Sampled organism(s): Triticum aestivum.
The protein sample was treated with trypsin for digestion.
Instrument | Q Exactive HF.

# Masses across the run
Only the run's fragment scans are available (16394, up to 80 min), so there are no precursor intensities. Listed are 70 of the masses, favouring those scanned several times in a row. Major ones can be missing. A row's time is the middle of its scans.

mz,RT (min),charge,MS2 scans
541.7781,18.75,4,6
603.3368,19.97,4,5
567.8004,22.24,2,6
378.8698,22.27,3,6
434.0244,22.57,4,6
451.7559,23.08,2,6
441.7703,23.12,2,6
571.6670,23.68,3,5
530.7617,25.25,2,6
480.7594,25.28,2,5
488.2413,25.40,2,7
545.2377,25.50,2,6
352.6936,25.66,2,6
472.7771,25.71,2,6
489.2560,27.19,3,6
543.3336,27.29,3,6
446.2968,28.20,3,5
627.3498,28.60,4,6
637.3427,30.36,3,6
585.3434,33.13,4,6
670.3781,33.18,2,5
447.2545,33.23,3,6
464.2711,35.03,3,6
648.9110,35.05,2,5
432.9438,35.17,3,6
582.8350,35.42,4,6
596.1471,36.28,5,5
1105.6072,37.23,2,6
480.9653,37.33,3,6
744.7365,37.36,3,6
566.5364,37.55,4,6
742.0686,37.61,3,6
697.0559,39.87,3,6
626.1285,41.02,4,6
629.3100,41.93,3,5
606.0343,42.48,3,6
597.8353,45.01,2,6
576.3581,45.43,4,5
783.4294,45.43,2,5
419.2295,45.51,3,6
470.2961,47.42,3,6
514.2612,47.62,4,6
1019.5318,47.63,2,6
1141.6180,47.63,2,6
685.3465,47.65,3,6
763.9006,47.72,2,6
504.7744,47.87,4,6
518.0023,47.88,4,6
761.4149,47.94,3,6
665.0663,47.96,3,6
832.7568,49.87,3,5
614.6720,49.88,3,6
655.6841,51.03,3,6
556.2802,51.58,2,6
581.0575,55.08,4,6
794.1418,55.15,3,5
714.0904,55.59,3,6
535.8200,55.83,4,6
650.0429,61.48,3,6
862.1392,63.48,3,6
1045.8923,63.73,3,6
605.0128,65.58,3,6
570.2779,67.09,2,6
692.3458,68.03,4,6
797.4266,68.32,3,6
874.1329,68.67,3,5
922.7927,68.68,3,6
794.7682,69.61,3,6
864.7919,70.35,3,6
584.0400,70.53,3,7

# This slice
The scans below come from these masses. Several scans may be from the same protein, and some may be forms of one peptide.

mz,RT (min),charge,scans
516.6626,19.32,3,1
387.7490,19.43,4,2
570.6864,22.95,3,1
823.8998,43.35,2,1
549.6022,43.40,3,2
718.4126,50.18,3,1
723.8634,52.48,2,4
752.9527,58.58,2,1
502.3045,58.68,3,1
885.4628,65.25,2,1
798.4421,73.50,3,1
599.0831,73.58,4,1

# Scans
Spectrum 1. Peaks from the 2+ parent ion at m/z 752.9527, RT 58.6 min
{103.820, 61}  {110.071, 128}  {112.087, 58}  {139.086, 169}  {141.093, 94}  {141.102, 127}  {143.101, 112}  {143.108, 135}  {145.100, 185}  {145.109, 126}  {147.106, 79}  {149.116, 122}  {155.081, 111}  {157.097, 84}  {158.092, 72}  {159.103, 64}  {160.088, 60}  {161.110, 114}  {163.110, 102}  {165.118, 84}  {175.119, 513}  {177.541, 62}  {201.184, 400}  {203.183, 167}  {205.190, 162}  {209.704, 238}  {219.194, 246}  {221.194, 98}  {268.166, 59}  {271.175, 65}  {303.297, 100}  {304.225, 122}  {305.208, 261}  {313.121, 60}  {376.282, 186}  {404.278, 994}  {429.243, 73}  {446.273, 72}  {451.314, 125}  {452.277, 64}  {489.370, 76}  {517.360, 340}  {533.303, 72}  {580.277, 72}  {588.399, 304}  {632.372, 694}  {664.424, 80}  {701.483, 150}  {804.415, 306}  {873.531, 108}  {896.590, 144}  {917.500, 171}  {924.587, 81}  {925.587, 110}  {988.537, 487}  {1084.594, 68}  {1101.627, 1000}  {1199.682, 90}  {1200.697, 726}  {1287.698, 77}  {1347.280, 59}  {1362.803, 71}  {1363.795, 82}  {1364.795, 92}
Fragment annotation: 175.119 (y1 +R), 446.273 (y4 +GTI), 533.303 (y5 +S), 632.372 (y6 +V), 804.415 (y8 +GD), 917.500 (y9 +L), 988.537 (y10 +A), 1101.627 (y11 +I), 404.278 (b1 +[iTRAQ8plex]-V), 517.360 (b2 +I), 588.399 (b3 +A), 701.483 (b4 +L), 873.531 (b6 +GD), 158.092 (y1-17), 271.175 (y2-17), 429.243 (y4-17), 1084.594 (y11-17), 1199.682 (b10-18), 376.282 (a1), 489.370 (a2), 112.087 (Imm-R-17), 305.208 (cleaved tag)
Peptide matches:
1. [iTRAQ8plex]-VIALGDVSGTIR: high, 99%
Source protein: Glutamate dehydrogenase (CFC21_031017, A0A9R1EW62)

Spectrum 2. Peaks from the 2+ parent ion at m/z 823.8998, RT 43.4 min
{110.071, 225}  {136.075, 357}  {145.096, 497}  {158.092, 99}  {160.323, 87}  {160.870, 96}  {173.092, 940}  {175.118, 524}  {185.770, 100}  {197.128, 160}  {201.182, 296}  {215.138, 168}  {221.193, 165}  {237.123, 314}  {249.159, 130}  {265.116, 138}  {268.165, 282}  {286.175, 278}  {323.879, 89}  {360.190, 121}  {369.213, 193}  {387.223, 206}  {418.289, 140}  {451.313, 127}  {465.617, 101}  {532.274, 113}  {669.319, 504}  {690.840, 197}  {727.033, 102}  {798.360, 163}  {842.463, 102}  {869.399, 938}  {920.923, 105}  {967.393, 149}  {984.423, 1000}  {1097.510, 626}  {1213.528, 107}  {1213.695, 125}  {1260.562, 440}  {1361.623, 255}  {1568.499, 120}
Fragment annotation: 175.118 (y1 +R), 669.319 (y5), 798.360 (y6 +E), 869.399 (y7 +A), 984.423 (y8 +D), 1097.510 (y9 +I), 1260.562 (y10 +Y), 1361.623 (y11 +T), 173.092 (b2 +TA), 286.175 (b3 +L), 387.223 (b4 +T), 158.092 (y1-17), 967.393 (y8-17), 268.165 (b3-18), 369.213 (b4-18), 532.274 (b5-18), 145.096 (a2), 197.128 (internal LT-18), 215.138 (internal LT), 237.123 (internal TY-28), 265.116 (internal TY), 110.071 (Imm-H), 136.075 (Imm-Y)
Peptide matches:
1. TALTYIDAEGNWHR: high, 99%
Source protein: Plasma membrane ATPase (ha1, P83970)

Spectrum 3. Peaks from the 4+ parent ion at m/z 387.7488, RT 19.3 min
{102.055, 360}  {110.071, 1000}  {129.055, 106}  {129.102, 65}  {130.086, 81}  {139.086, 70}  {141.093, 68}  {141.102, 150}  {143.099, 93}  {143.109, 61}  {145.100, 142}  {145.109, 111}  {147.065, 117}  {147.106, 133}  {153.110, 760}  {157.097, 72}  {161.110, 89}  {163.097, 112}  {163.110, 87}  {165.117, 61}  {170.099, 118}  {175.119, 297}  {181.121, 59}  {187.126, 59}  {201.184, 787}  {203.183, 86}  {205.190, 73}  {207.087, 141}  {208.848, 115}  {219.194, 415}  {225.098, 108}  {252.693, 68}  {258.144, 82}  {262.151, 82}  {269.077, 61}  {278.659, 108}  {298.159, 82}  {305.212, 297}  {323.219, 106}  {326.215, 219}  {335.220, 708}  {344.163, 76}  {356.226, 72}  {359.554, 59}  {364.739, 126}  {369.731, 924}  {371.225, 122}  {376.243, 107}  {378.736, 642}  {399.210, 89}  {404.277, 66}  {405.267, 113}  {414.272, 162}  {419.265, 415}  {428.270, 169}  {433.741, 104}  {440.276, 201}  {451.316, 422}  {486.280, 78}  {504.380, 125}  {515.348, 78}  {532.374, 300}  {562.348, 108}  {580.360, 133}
Fragment annotation: 451.316 (y1 +K[iTRAQ8plex]), 580.360 (y2 +E), 440.276 (y5^2 +SVI), 532.374 (b2 +[iTRAQ8plex]-KV), 335.220 (b3^2 +H), 378.736 (b4^2 +S), 428.270 (b5^2 +V), 562.348 (y2-18), 515.348 (b2-17), 326.215 (b3-18^2), 369.731 (b4-18^2), 419.265 (b5-18^2), 504.380 (a2), 207.087 (internal HS-18), 225.098 (internal HS), 102.055 (Imm-E), 110.071 (Imm-H), 305.212 (cleaved tag)
Peptide matches:
1. [iTRAQ8plex]-KVHSVIEK[iTRAQ8plex]: medium, 65%
2. K[iTRAQ8plex]VHSVIEK[iTRAQ8plex]: very low, 20%
Source protein: Plasma membrane ATPase (ha1, P83970)

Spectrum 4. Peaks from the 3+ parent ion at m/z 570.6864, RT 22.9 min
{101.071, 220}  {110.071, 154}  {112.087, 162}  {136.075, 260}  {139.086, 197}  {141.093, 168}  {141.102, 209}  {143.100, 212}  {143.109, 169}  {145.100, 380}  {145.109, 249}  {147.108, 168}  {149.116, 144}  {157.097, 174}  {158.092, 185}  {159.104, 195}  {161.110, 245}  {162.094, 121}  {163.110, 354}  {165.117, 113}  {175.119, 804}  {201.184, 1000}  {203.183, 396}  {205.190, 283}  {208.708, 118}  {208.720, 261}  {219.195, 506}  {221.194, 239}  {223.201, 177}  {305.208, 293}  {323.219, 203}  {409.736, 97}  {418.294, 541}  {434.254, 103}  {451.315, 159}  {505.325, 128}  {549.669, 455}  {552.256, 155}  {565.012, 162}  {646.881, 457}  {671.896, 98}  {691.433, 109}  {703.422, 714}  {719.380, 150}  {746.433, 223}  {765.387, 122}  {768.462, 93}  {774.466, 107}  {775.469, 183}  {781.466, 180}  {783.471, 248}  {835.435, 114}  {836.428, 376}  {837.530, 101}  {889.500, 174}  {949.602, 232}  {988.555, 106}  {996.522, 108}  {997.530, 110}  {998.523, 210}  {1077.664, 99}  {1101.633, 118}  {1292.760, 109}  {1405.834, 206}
Fragment annotation: 175.119 (y1 +R), 949.602 (y6), 1077.664 (y7 +Q), 1292.760 (y9 +SQ), 646.881 (y9^2), 418.294 (b1 +[iTRAQ8plex]-L), 505.325 (b2 +S), 889.500 (b6), 768.462 (b9^2 +ITK[iTRAQ8plex]), 158.092 (y1-17), 691.433 (y3-17), 565.012 (precursor-17^3), 101.071 (Imm-Q), 112.087 (Imm-R-17)
Peptide matches:
1. [iTRAQ8plex]-LSQQGAITK[iTRAQ8plex]R: high, 99%
Source protein: Plasma membrane ATPase (ha1, P83970)

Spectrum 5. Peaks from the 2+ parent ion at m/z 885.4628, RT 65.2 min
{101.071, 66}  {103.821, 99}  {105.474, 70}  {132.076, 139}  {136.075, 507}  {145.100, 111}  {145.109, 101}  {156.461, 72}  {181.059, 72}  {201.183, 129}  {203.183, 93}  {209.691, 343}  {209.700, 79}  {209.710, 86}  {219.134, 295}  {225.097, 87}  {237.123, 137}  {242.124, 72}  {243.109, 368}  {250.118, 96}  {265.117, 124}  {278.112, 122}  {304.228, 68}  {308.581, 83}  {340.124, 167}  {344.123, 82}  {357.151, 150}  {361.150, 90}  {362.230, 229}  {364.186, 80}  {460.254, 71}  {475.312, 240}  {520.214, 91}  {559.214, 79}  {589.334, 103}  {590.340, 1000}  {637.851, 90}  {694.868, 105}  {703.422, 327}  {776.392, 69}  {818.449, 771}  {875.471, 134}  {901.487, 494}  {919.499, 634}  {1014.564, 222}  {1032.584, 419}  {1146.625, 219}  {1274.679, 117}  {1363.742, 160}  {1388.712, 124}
Fragment annotation: 219.134 (y2 +TV), 362.230 (b1 +[iTRAQ8plex]-G), 475.312 (b2 +L), 590.340 (b3 +D), 703.422 (b4 +I), 818.449 (b5 +D), 919.499 (b6 +T), 1032.584 (b7 +I), 1146.625 (b8 +N), 1274.679 (b9 +Q), 1388.712 (b10 +N), 364.186 (y3-18), 901.487 (b6-18), 1014.564 (b7-18), 237.123 (internal YT-28), 243.109 (internal NQ), 250.118 (internal NY-28), 265.117 (internal YT), 278.112 (internal NY), 357.151 (internal NQN), 520.214 (internal NQNY), 101.071 (Imm-Q), 136.075 (Imm-Y)
Peptide matches:
1. [iTRAQ8plex]-GLDIDTINQNYTV: high, 99%
Source protein: Plasma membrane ATPase (ha1, P83970)

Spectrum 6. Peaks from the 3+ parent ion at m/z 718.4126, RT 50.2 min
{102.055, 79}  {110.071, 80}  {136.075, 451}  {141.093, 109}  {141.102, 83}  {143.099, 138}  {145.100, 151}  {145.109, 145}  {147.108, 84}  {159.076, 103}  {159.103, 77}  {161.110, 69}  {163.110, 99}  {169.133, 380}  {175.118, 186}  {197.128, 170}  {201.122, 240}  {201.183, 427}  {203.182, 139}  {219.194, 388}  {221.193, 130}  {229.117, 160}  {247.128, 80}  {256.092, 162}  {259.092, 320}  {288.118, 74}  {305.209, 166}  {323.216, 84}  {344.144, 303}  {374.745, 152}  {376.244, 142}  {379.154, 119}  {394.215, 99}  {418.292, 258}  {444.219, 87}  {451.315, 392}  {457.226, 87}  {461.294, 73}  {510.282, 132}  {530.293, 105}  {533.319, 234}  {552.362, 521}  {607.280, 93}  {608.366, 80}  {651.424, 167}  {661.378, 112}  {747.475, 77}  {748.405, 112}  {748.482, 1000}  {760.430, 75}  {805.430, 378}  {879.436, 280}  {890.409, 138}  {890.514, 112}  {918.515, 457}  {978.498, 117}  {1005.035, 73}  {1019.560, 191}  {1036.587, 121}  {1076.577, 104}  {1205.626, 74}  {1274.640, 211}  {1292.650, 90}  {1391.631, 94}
Fragment annotation: 451.315 (y1 +K[iTRAQ8plex]), 552.362 (y2 +T), 651.424 (y3 +V), 748.482 (y4 +P), 374.745 (y4^2), 418.292 (b1 +[iTRAQ8plex]-I), 533.319 (b2 +D), 661.378 (b3 +Q), 748.405 (b4 +S), 805.430 (b5 +G), 918.515 (b6 +L), 1019.560 (b7 +T), 1076.577 (b8 +G), 1205.626 (b9 +E), 1292.650 (b10 +S), 1274.640 (b10-18), 890.514 (a6), 288.118 (internal TGE), 102.055 (Imm-E), 305.209 (cleaved tag)
Peptide matches:
1. [iTRAQ8plex]-IDQSGLTGESLPVTK[iTRAQ8plex]: high, 99%
Source protein: Plasma membrane ATPase (ha1, P83970)

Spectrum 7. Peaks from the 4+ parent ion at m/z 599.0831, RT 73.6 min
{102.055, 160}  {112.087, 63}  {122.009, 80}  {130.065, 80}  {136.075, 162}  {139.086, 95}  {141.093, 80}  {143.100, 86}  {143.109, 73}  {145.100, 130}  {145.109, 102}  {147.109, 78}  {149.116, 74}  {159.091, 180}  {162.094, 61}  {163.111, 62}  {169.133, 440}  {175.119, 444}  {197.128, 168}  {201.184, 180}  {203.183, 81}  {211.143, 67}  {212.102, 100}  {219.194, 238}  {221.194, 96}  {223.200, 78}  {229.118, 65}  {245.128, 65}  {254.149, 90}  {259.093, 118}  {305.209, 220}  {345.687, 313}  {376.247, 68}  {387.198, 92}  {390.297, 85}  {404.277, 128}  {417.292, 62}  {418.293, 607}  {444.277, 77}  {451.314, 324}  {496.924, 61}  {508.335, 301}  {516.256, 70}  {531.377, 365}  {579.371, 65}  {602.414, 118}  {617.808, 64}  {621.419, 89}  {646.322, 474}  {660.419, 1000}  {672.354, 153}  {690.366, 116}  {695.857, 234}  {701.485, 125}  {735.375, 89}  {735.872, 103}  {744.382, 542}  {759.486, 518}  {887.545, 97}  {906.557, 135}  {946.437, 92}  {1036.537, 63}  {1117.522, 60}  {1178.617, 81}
Fragment annotation: 175.119 (y1 +R), 387.198 (y3 +PD), 690.366 (y5 +FR), 345.687 (y5^2), 617.808 (y11^2), 646.322 (y12^2 +G), 695.857 (y13^2 +V), 744.382 (y14^2 +P), 418.293 (b1 +[iTRAQ8plex]-I), 531.377 (b2 +I), 660.419 (b3 +E), 759.486 (b4 +V), 906.557 (b5 +F), 672.354 (y5-18), 946.437 (y8-17), 735.375 (y14-18^2), 735.872 (y14-17^2), 390.297 (a1), 169.133 (internal PV-28), 197.128 (internal PV), 229.118 (internal EV), 245.128 (internal FP), 254.149 (internal PVG), 516.256 (internal DFRP), 102.055 (Imm-E), 112.087 (Imm-R-17), 305.209 (cleaved tag)
Peptide matches:
1. [iTRAQ8plex]-IIEVFPVGTAVTGDFRPDR: high, 99%
Source protein: Subtilisin-chymotrypsin inhibitor-2A (A0A3B6ECD1)

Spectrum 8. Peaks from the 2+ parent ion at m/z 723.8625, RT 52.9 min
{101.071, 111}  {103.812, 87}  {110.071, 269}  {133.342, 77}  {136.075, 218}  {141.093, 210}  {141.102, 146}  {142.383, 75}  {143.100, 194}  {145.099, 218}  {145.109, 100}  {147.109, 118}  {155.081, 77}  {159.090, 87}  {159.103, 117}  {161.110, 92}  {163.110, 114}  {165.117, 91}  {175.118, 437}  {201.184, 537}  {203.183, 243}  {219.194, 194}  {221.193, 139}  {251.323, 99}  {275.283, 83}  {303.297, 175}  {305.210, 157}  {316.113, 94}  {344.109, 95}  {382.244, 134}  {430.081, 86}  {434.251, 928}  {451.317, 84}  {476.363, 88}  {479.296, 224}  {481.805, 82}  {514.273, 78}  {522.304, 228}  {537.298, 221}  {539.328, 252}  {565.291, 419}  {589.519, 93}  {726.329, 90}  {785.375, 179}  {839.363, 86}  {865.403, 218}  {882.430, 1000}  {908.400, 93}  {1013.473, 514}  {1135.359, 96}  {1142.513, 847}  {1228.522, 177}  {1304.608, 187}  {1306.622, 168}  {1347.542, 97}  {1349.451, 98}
Fragment annotation: 175.118 (y1 +R), 539.328 (y5), 785.375 (y7 +PC[Methylthio]), 882.430 (y8 +P), 1013.473 (y9 +M), 434.251 (b1 +[iTRAQ8plex]-E), 565.291 (b2 +M), 908.400 (b5 +PPC[Methylthio]), 522.304 (y5-17), 865.403 (y8-17), 537.298 (a2), 344.109 (internal PPC[Methylthio]), 305.210 (cleaved tag)
Peptide matches:
1. [iTRAQ8plex]-EMPPC[Methylthio]PPGLR: high, 99%
Source protein: 30S ribosomal protein S6 alpha, chloroplastic (LOC123123753, A0A3B6N290)

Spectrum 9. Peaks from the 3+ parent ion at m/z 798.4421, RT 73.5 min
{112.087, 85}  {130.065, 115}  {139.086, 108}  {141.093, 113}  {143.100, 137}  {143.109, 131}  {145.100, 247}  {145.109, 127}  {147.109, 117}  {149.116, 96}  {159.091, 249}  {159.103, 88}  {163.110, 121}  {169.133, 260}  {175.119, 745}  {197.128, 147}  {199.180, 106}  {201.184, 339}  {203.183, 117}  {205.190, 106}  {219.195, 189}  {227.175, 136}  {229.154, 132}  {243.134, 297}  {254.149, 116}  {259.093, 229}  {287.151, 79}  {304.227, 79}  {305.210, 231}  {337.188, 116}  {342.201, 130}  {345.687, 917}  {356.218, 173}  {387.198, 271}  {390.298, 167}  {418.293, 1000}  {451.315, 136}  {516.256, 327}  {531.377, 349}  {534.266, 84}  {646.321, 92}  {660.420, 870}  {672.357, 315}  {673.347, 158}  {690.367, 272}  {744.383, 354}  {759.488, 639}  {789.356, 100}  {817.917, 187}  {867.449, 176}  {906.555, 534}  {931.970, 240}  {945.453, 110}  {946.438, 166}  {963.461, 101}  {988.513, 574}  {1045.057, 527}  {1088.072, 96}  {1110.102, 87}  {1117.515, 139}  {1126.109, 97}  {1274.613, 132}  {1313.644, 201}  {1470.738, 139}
Same neutral mass as scan 7, at another charge and at about the same time. Recurring here: that scan's b4, b5, y1, y3, y5, y5^2, y12^2 and y14^2.
Fragment annotation: 175.119 (y1 +R), 387.198 (y3 +PD), 690.367 (y5 +FR), 345.687 (y5^2), 963.461 (y8 +TGD), 646.321 (y12^2), 744.383 (y14^2 +PV), 817.917 (y15^2 +F), 867.449 (y16^2 +V), 931.970 (y17^2 +E), 988.513 (y18^2 +I), 418.293 (b1 +[iTRAQ8plex]-I), 531.377 (b2 +I), 660.420 (b3 +E), 759.488 (b4 +V), 906.555 (b5 +F), 1110.102 (b18^2), 672.357 (y5-18), 673.347 (y5-17), 945.453 (y8-18), 946.438 (y8-17), 1274.613 (y12-17), 1470.738 (y14-17), 390.298 (a1), 169.133 (internal PV-28), 197.128 (internal PV), 243.134 (internal IE), 254.149 (internal PVG), 342.201 (internal IEV), 516.256 (internal DFRP), 112.087 (Imm-R-17), 305.210 (cleaved tag)
Peptide matches:
1. [iTRAQ8plex]-IIEVFPVGTAVTGDFRPDR: high, 99%
Source protein: Subtilisin-chymotrypsin inhibitor-2A (A0A3B6ECD1)

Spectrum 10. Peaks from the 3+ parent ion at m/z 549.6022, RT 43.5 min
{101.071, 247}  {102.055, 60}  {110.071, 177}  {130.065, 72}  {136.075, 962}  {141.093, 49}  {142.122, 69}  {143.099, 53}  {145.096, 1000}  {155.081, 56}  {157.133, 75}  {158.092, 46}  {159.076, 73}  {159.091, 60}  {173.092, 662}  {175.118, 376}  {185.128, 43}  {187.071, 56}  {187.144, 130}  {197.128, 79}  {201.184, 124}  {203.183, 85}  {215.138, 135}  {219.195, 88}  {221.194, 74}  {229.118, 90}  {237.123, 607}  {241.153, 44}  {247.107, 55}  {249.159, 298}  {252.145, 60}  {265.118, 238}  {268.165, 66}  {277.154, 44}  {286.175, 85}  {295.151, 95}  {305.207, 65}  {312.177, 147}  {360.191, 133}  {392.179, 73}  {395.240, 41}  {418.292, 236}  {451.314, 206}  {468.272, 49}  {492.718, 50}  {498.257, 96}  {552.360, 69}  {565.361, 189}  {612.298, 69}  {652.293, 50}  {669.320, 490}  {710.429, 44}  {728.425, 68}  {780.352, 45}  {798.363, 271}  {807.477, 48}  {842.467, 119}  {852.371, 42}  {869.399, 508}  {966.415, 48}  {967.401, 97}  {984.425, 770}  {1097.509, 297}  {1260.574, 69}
The same neutral mass as scan 2, at another charge and at about the same time. Recurring here: that scan's b3, y1, y5, y6, y7, y8, y9 and y10.
Fragment annotation: 175.118 (y1 +R), 312.177 (y2 +H), 498.257 (y3 +W), 612.298 (y4 +N), 669.320 (y5 +G), 798.363 (y6 +E), 869.399 (y7 +A), 984.425 (y8 +D), 492.718 (y8^2), 1097.509 (y9 +I), 1260.574 (y10 +Y), 173.092 (b2 +TA), 286.175 (b3 +L), 158.092 (y1-17), 295.151 (y2-17), 652.293 (y5-17), 780.352 (y6-18), 852.371 (y7-17), 966.415 (y8-18), 967.401 (y8-17), 155.081 (b2-18), 268.165 (b3-18), 145.096 (a2), 157.133 (internal AL-28), 159.076 (internal DA-28), 185.128 (internal AL), 187.071 (internal DA), 187.144 (internal LT-28), 197.128 (internal LT-18), 215.138 (internal LT), 229.118 (internal ID), 237.123 (internal TY-28), 247.107 (internal TY-18), 249.159 (internal YI-28), 265.118 (internal TY), 277.154 (internal YI), 392.179 (internal YID), 102.055 (Imm-E), 110.071 (Imm-H), 136.075 (Imm-Y), 159.091 (Imm-W)
Peptide matches:
1. TALTYIDAEGNWHR: high, 99%
Source protein: Plasma membrane ATPase (ha1, P83970)

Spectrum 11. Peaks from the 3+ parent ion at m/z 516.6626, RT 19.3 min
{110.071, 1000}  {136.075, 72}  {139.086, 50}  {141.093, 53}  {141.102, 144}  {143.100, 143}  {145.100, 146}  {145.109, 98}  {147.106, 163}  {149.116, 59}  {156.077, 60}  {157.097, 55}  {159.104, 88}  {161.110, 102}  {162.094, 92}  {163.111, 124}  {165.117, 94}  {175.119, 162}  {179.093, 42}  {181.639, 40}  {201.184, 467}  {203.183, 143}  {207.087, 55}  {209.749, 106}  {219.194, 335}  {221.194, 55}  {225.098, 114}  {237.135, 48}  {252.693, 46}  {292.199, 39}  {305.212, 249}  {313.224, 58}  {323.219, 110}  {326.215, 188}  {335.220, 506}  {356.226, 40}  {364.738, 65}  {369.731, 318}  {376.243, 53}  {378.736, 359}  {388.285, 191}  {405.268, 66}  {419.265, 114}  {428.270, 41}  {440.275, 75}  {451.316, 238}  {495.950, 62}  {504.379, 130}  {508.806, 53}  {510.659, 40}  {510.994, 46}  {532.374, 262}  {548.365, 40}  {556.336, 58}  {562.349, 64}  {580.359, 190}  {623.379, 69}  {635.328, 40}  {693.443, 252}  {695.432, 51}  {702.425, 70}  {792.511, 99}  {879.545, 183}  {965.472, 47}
Fragment annotation: 451.316 (y1 +K[iTRAQ8plex]), 580.359 (y2 +E), 693.443 (y3 +I), 792.511 (y4 +V), 879.545 (y5 +S), 440.275 (y5^2), 508.806 (y6^2 +H), 532.374 (b2 +[iTRAQ8plex]-KV), 335.220 (b3^2 +H), 378.736 (b4^2 +S), 428.270 (b5^2 +V), 562.349 (y2-18), 326.215 (b3-18^2), 369.731 (b4-18^2), 419.265 (b5-18^2), 504.379 (a2), 510.659 (precursor-18^3), 207.087 (internal HS-18), 225.098 (internal HS), 237.135 (internal VH), 110.071 (Imm-H), 305.212 (cleaved tag), 510.994 (precursor-18^3 isotope)
Peptide matches:
1. [iTRAQ8plex]-KVHSVIEK[iTRAQ8plex]: low, 60%
2. K[iTRAQ8plex]VHSVIEK[iTRAQ8plex]: very low, 25%
Source protein: Plasma membrane ATPase (ha1, P83970)

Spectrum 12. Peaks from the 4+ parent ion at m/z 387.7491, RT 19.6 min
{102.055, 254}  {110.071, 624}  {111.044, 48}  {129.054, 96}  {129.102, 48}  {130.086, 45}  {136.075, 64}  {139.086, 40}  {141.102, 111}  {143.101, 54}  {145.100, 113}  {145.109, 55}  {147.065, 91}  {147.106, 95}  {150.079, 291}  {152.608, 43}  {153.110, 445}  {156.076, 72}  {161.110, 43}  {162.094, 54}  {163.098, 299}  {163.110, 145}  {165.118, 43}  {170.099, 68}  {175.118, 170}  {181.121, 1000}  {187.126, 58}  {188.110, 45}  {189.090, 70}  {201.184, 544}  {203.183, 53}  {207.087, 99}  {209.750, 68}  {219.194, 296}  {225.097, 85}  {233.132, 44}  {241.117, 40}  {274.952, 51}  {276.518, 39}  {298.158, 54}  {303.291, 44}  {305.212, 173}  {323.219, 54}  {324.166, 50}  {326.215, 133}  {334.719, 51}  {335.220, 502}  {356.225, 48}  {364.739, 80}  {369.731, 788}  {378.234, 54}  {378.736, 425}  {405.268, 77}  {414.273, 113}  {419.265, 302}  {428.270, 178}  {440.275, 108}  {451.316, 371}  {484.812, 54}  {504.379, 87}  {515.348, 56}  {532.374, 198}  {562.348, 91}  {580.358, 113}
Fragment annotation: 451.316 (y1 +K[iTRAQ8plex]), 580.358 (y2 +E), 440.275 (y5^2 +SVI), 532.374 (b2 +[iTRAQ8plex]-KV), 335.220 (b3^2 +H), 378.736 (b4^2 +S), 428.270 (b5^2 +V), 484.812 (b6^2 +I), 562.348 (y2-18), 515.348 (b2-17), 326.215 (b3-18^2), 369.731 (b4-18^2), 419.265 (b5-18^2), 504.379 (a2), 324.166 (internal VHS), 102.055 (Imm-E), 110.071 (Imm-H), 305.212 (cleaved tag)
Peptide matches:
1. [iTRAQ8plex]-KVHSVIEK[iTRAQ8plex]: low, 55%
2. K[iTRAQ8plex]VHSVIEK[iTRAQ8plex]: very low, 20%
Source protein: Plasma membrane ATPase (ha1, P83970), if the peptide is right

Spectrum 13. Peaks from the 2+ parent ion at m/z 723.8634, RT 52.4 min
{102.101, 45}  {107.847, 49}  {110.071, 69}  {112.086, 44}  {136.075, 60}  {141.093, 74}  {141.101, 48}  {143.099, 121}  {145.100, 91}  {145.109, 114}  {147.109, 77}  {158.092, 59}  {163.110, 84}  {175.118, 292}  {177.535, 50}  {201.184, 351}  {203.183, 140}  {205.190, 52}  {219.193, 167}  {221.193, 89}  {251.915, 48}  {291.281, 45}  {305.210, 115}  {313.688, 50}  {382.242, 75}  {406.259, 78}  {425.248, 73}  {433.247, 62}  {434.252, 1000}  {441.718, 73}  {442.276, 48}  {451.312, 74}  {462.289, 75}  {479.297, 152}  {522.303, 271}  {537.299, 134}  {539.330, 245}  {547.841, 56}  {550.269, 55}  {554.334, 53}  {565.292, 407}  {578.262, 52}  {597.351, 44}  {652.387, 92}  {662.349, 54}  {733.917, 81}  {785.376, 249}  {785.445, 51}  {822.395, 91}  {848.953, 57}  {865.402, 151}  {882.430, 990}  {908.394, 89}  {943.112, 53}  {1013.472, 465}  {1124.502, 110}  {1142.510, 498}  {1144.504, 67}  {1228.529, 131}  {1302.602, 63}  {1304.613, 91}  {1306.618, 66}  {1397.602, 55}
The same precursor as scan 8. The peaks in common include scan 8's b1, b2, b5, y1, y5, y7, y8 and y9.
Fragment annotation: 175.118 (y1 +R), 442.276 (y4 +PGL), 539.330 (y5 +P), 785.376 (y7 +PC[Methylthio]), 882.430 (y8 +P), 441.718 (y8^2), 1013.472 (y9 +M), 434.252 (b1 +[iTRAQ8plex]-E), 565.292 (b2 +M), 662.349 (b3 +P), 908.394 (b5 +PC[Methylthio]), 158.092 (y1-17), 425.248 (y4-17), 522.303 (y5-17), 865.402 (y8-17), 406.259 (a1), 537.299 (a2), 112.086 (Imm-R-17), 305.210 (cleaved tag)
Peptide matches:
1. [iTRAQ8plex]-EMPPC[Methylthio]PPGLR: high, 99%
Source protein: 30S ribosomal protein S6 alpha, chloroplastic (LOC123123753, A0A3B6N290)

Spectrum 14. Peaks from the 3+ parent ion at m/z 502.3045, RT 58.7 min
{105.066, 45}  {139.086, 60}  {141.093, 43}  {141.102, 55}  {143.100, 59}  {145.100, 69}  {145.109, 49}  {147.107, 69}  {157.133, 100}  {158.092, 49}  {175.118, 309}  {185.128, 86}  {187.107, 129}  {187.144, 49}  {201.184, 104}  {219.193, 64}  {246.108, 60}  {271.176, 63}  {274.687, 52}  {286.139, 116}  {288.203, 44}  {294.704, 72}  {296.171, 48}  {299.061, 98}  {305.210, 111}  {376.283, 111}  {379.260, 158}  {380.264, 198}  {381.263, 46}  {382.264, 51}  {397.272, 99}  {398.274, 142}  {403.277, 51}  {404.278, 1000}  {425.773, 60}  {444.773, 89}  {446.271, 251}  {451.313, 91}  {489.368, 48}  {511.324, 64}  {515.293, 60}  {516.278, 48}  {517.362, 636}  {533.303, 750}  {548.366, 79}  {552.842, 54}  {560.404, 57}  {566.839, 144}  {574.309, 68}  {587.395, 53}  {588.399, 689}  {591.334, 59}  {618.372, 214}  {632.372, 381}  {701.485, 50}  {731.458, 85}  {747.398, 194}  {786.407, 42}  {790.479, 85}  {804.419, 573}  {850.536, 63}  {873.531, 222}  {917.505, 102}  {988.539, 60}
Same neutral mass as scan 1, at another charge and at about the same time. The peaks in common include that scan's b6, y1, y4, y5, y6, y8, y9 and y10.
Fragment annotation: 175.118 (y1 +R), 288.203 (y2 +I), 446.271 (y4 +GT), 533.303 (y5 +S), 632.372 (y6 +V), 747.398 (y7 +D), 804.419 (y8 +G), 917.505 (y9 +L), 988.539 (y10 +A), 404.278 (b1 +[iTRAQ8plex]-V), 517.362 (b2 +I), 588.399 (b3 +A), 701.485 (b4 +L), 873.531 (b6 +GD), 158.092 (y1-17), 271.176 (y2-17), 515.293 (y5-18), 516.278 (y5-17), 786.407 (y8-18), 376.283 (a1), 489.368 (a2), 560.404 (a3), 157.133 (internal IA-28), 185.128 (internal IA), 187.107 (internal VS), 246.108 (internal SGT), 286.139 (internal LGD), 305.210 (cleaved tag)
Peptide matches:
1. [iTRAQ8plex]-VIALGDVSGTIR: high, 99%
Source protein: Glutamate dehydrogenase (CFC21_031017, A0A9R1EW62)

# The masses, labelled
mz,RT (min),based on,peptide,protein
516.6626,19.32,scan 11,[iTRAQ8plex]-KVHSVIEK[iTRAQ8plex] (site uncertain),ha1
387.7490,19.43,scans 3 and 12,[iTRAQ8plex]-KVHSVIEK[iTRAQ8plex] (site uncertain),ha1
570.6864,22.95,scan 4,[iTRAQ8plex]-LSQQGAITK[iTRAQ8plex]R,ha1
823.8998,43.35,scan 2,TALTYIDAEGNWHR,ha1
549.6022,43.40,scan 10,TALTYIDAEGNWHR,ha1
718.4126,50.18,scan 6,[iTRAQ8plex]-IDQSGLTGESLPVTK[iTRAQ8plex],ha1
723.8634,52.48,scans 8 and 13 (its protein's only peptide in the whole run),[iTRAQ8plex]-EMPPC[Methylthio]PPGLR,"30S ribosomal protein S6 alpha, chloroplastic (A0A3B6N290) (rests on one peptide)"
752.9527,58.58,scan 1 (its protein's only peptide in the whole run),[iTRAQ8plex]-VIALGDVSGTIR,Glutamate dehydrogenase (A0A9R1EW62) (rests on one peptide)
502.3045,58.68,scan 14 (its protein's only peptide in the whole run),[iTRAQ8plex]-VIALGDVSGTIR,Glutamate dehydrogenase (A0A9R1EW62) (rests on one peptide)
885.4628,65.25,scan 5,[iTRAQ8plex]-GLDIDTINQNYTV,ha1
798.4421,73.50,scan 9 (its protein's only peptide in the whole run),[iTRAQ8plex]-IIEVFPVGTAVTGDFRPDR,Subtilisin-chymotrypsin inhibitor-2A (A0A3B6ECD1) (rests on one peptide)
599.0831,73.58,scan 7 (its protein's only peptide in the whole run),[iTRAQ8plex]-IIEVFPVGTAVTGDFRPDR,Subtilisin-chymotrypsin inhibitor-2A (A0A3B6ECD1) (rests on one peptide)

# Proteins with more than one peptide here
- Scans 2, 3, 4, 5, 6, 10 and 11: 5 peptides of Plasma membrane ATPase (ha1, P83970). These scans cover residues 176-190, 304-313, 407-420, 442-449 and 939-951 of its 951 residues. Scan 12 may belong here too.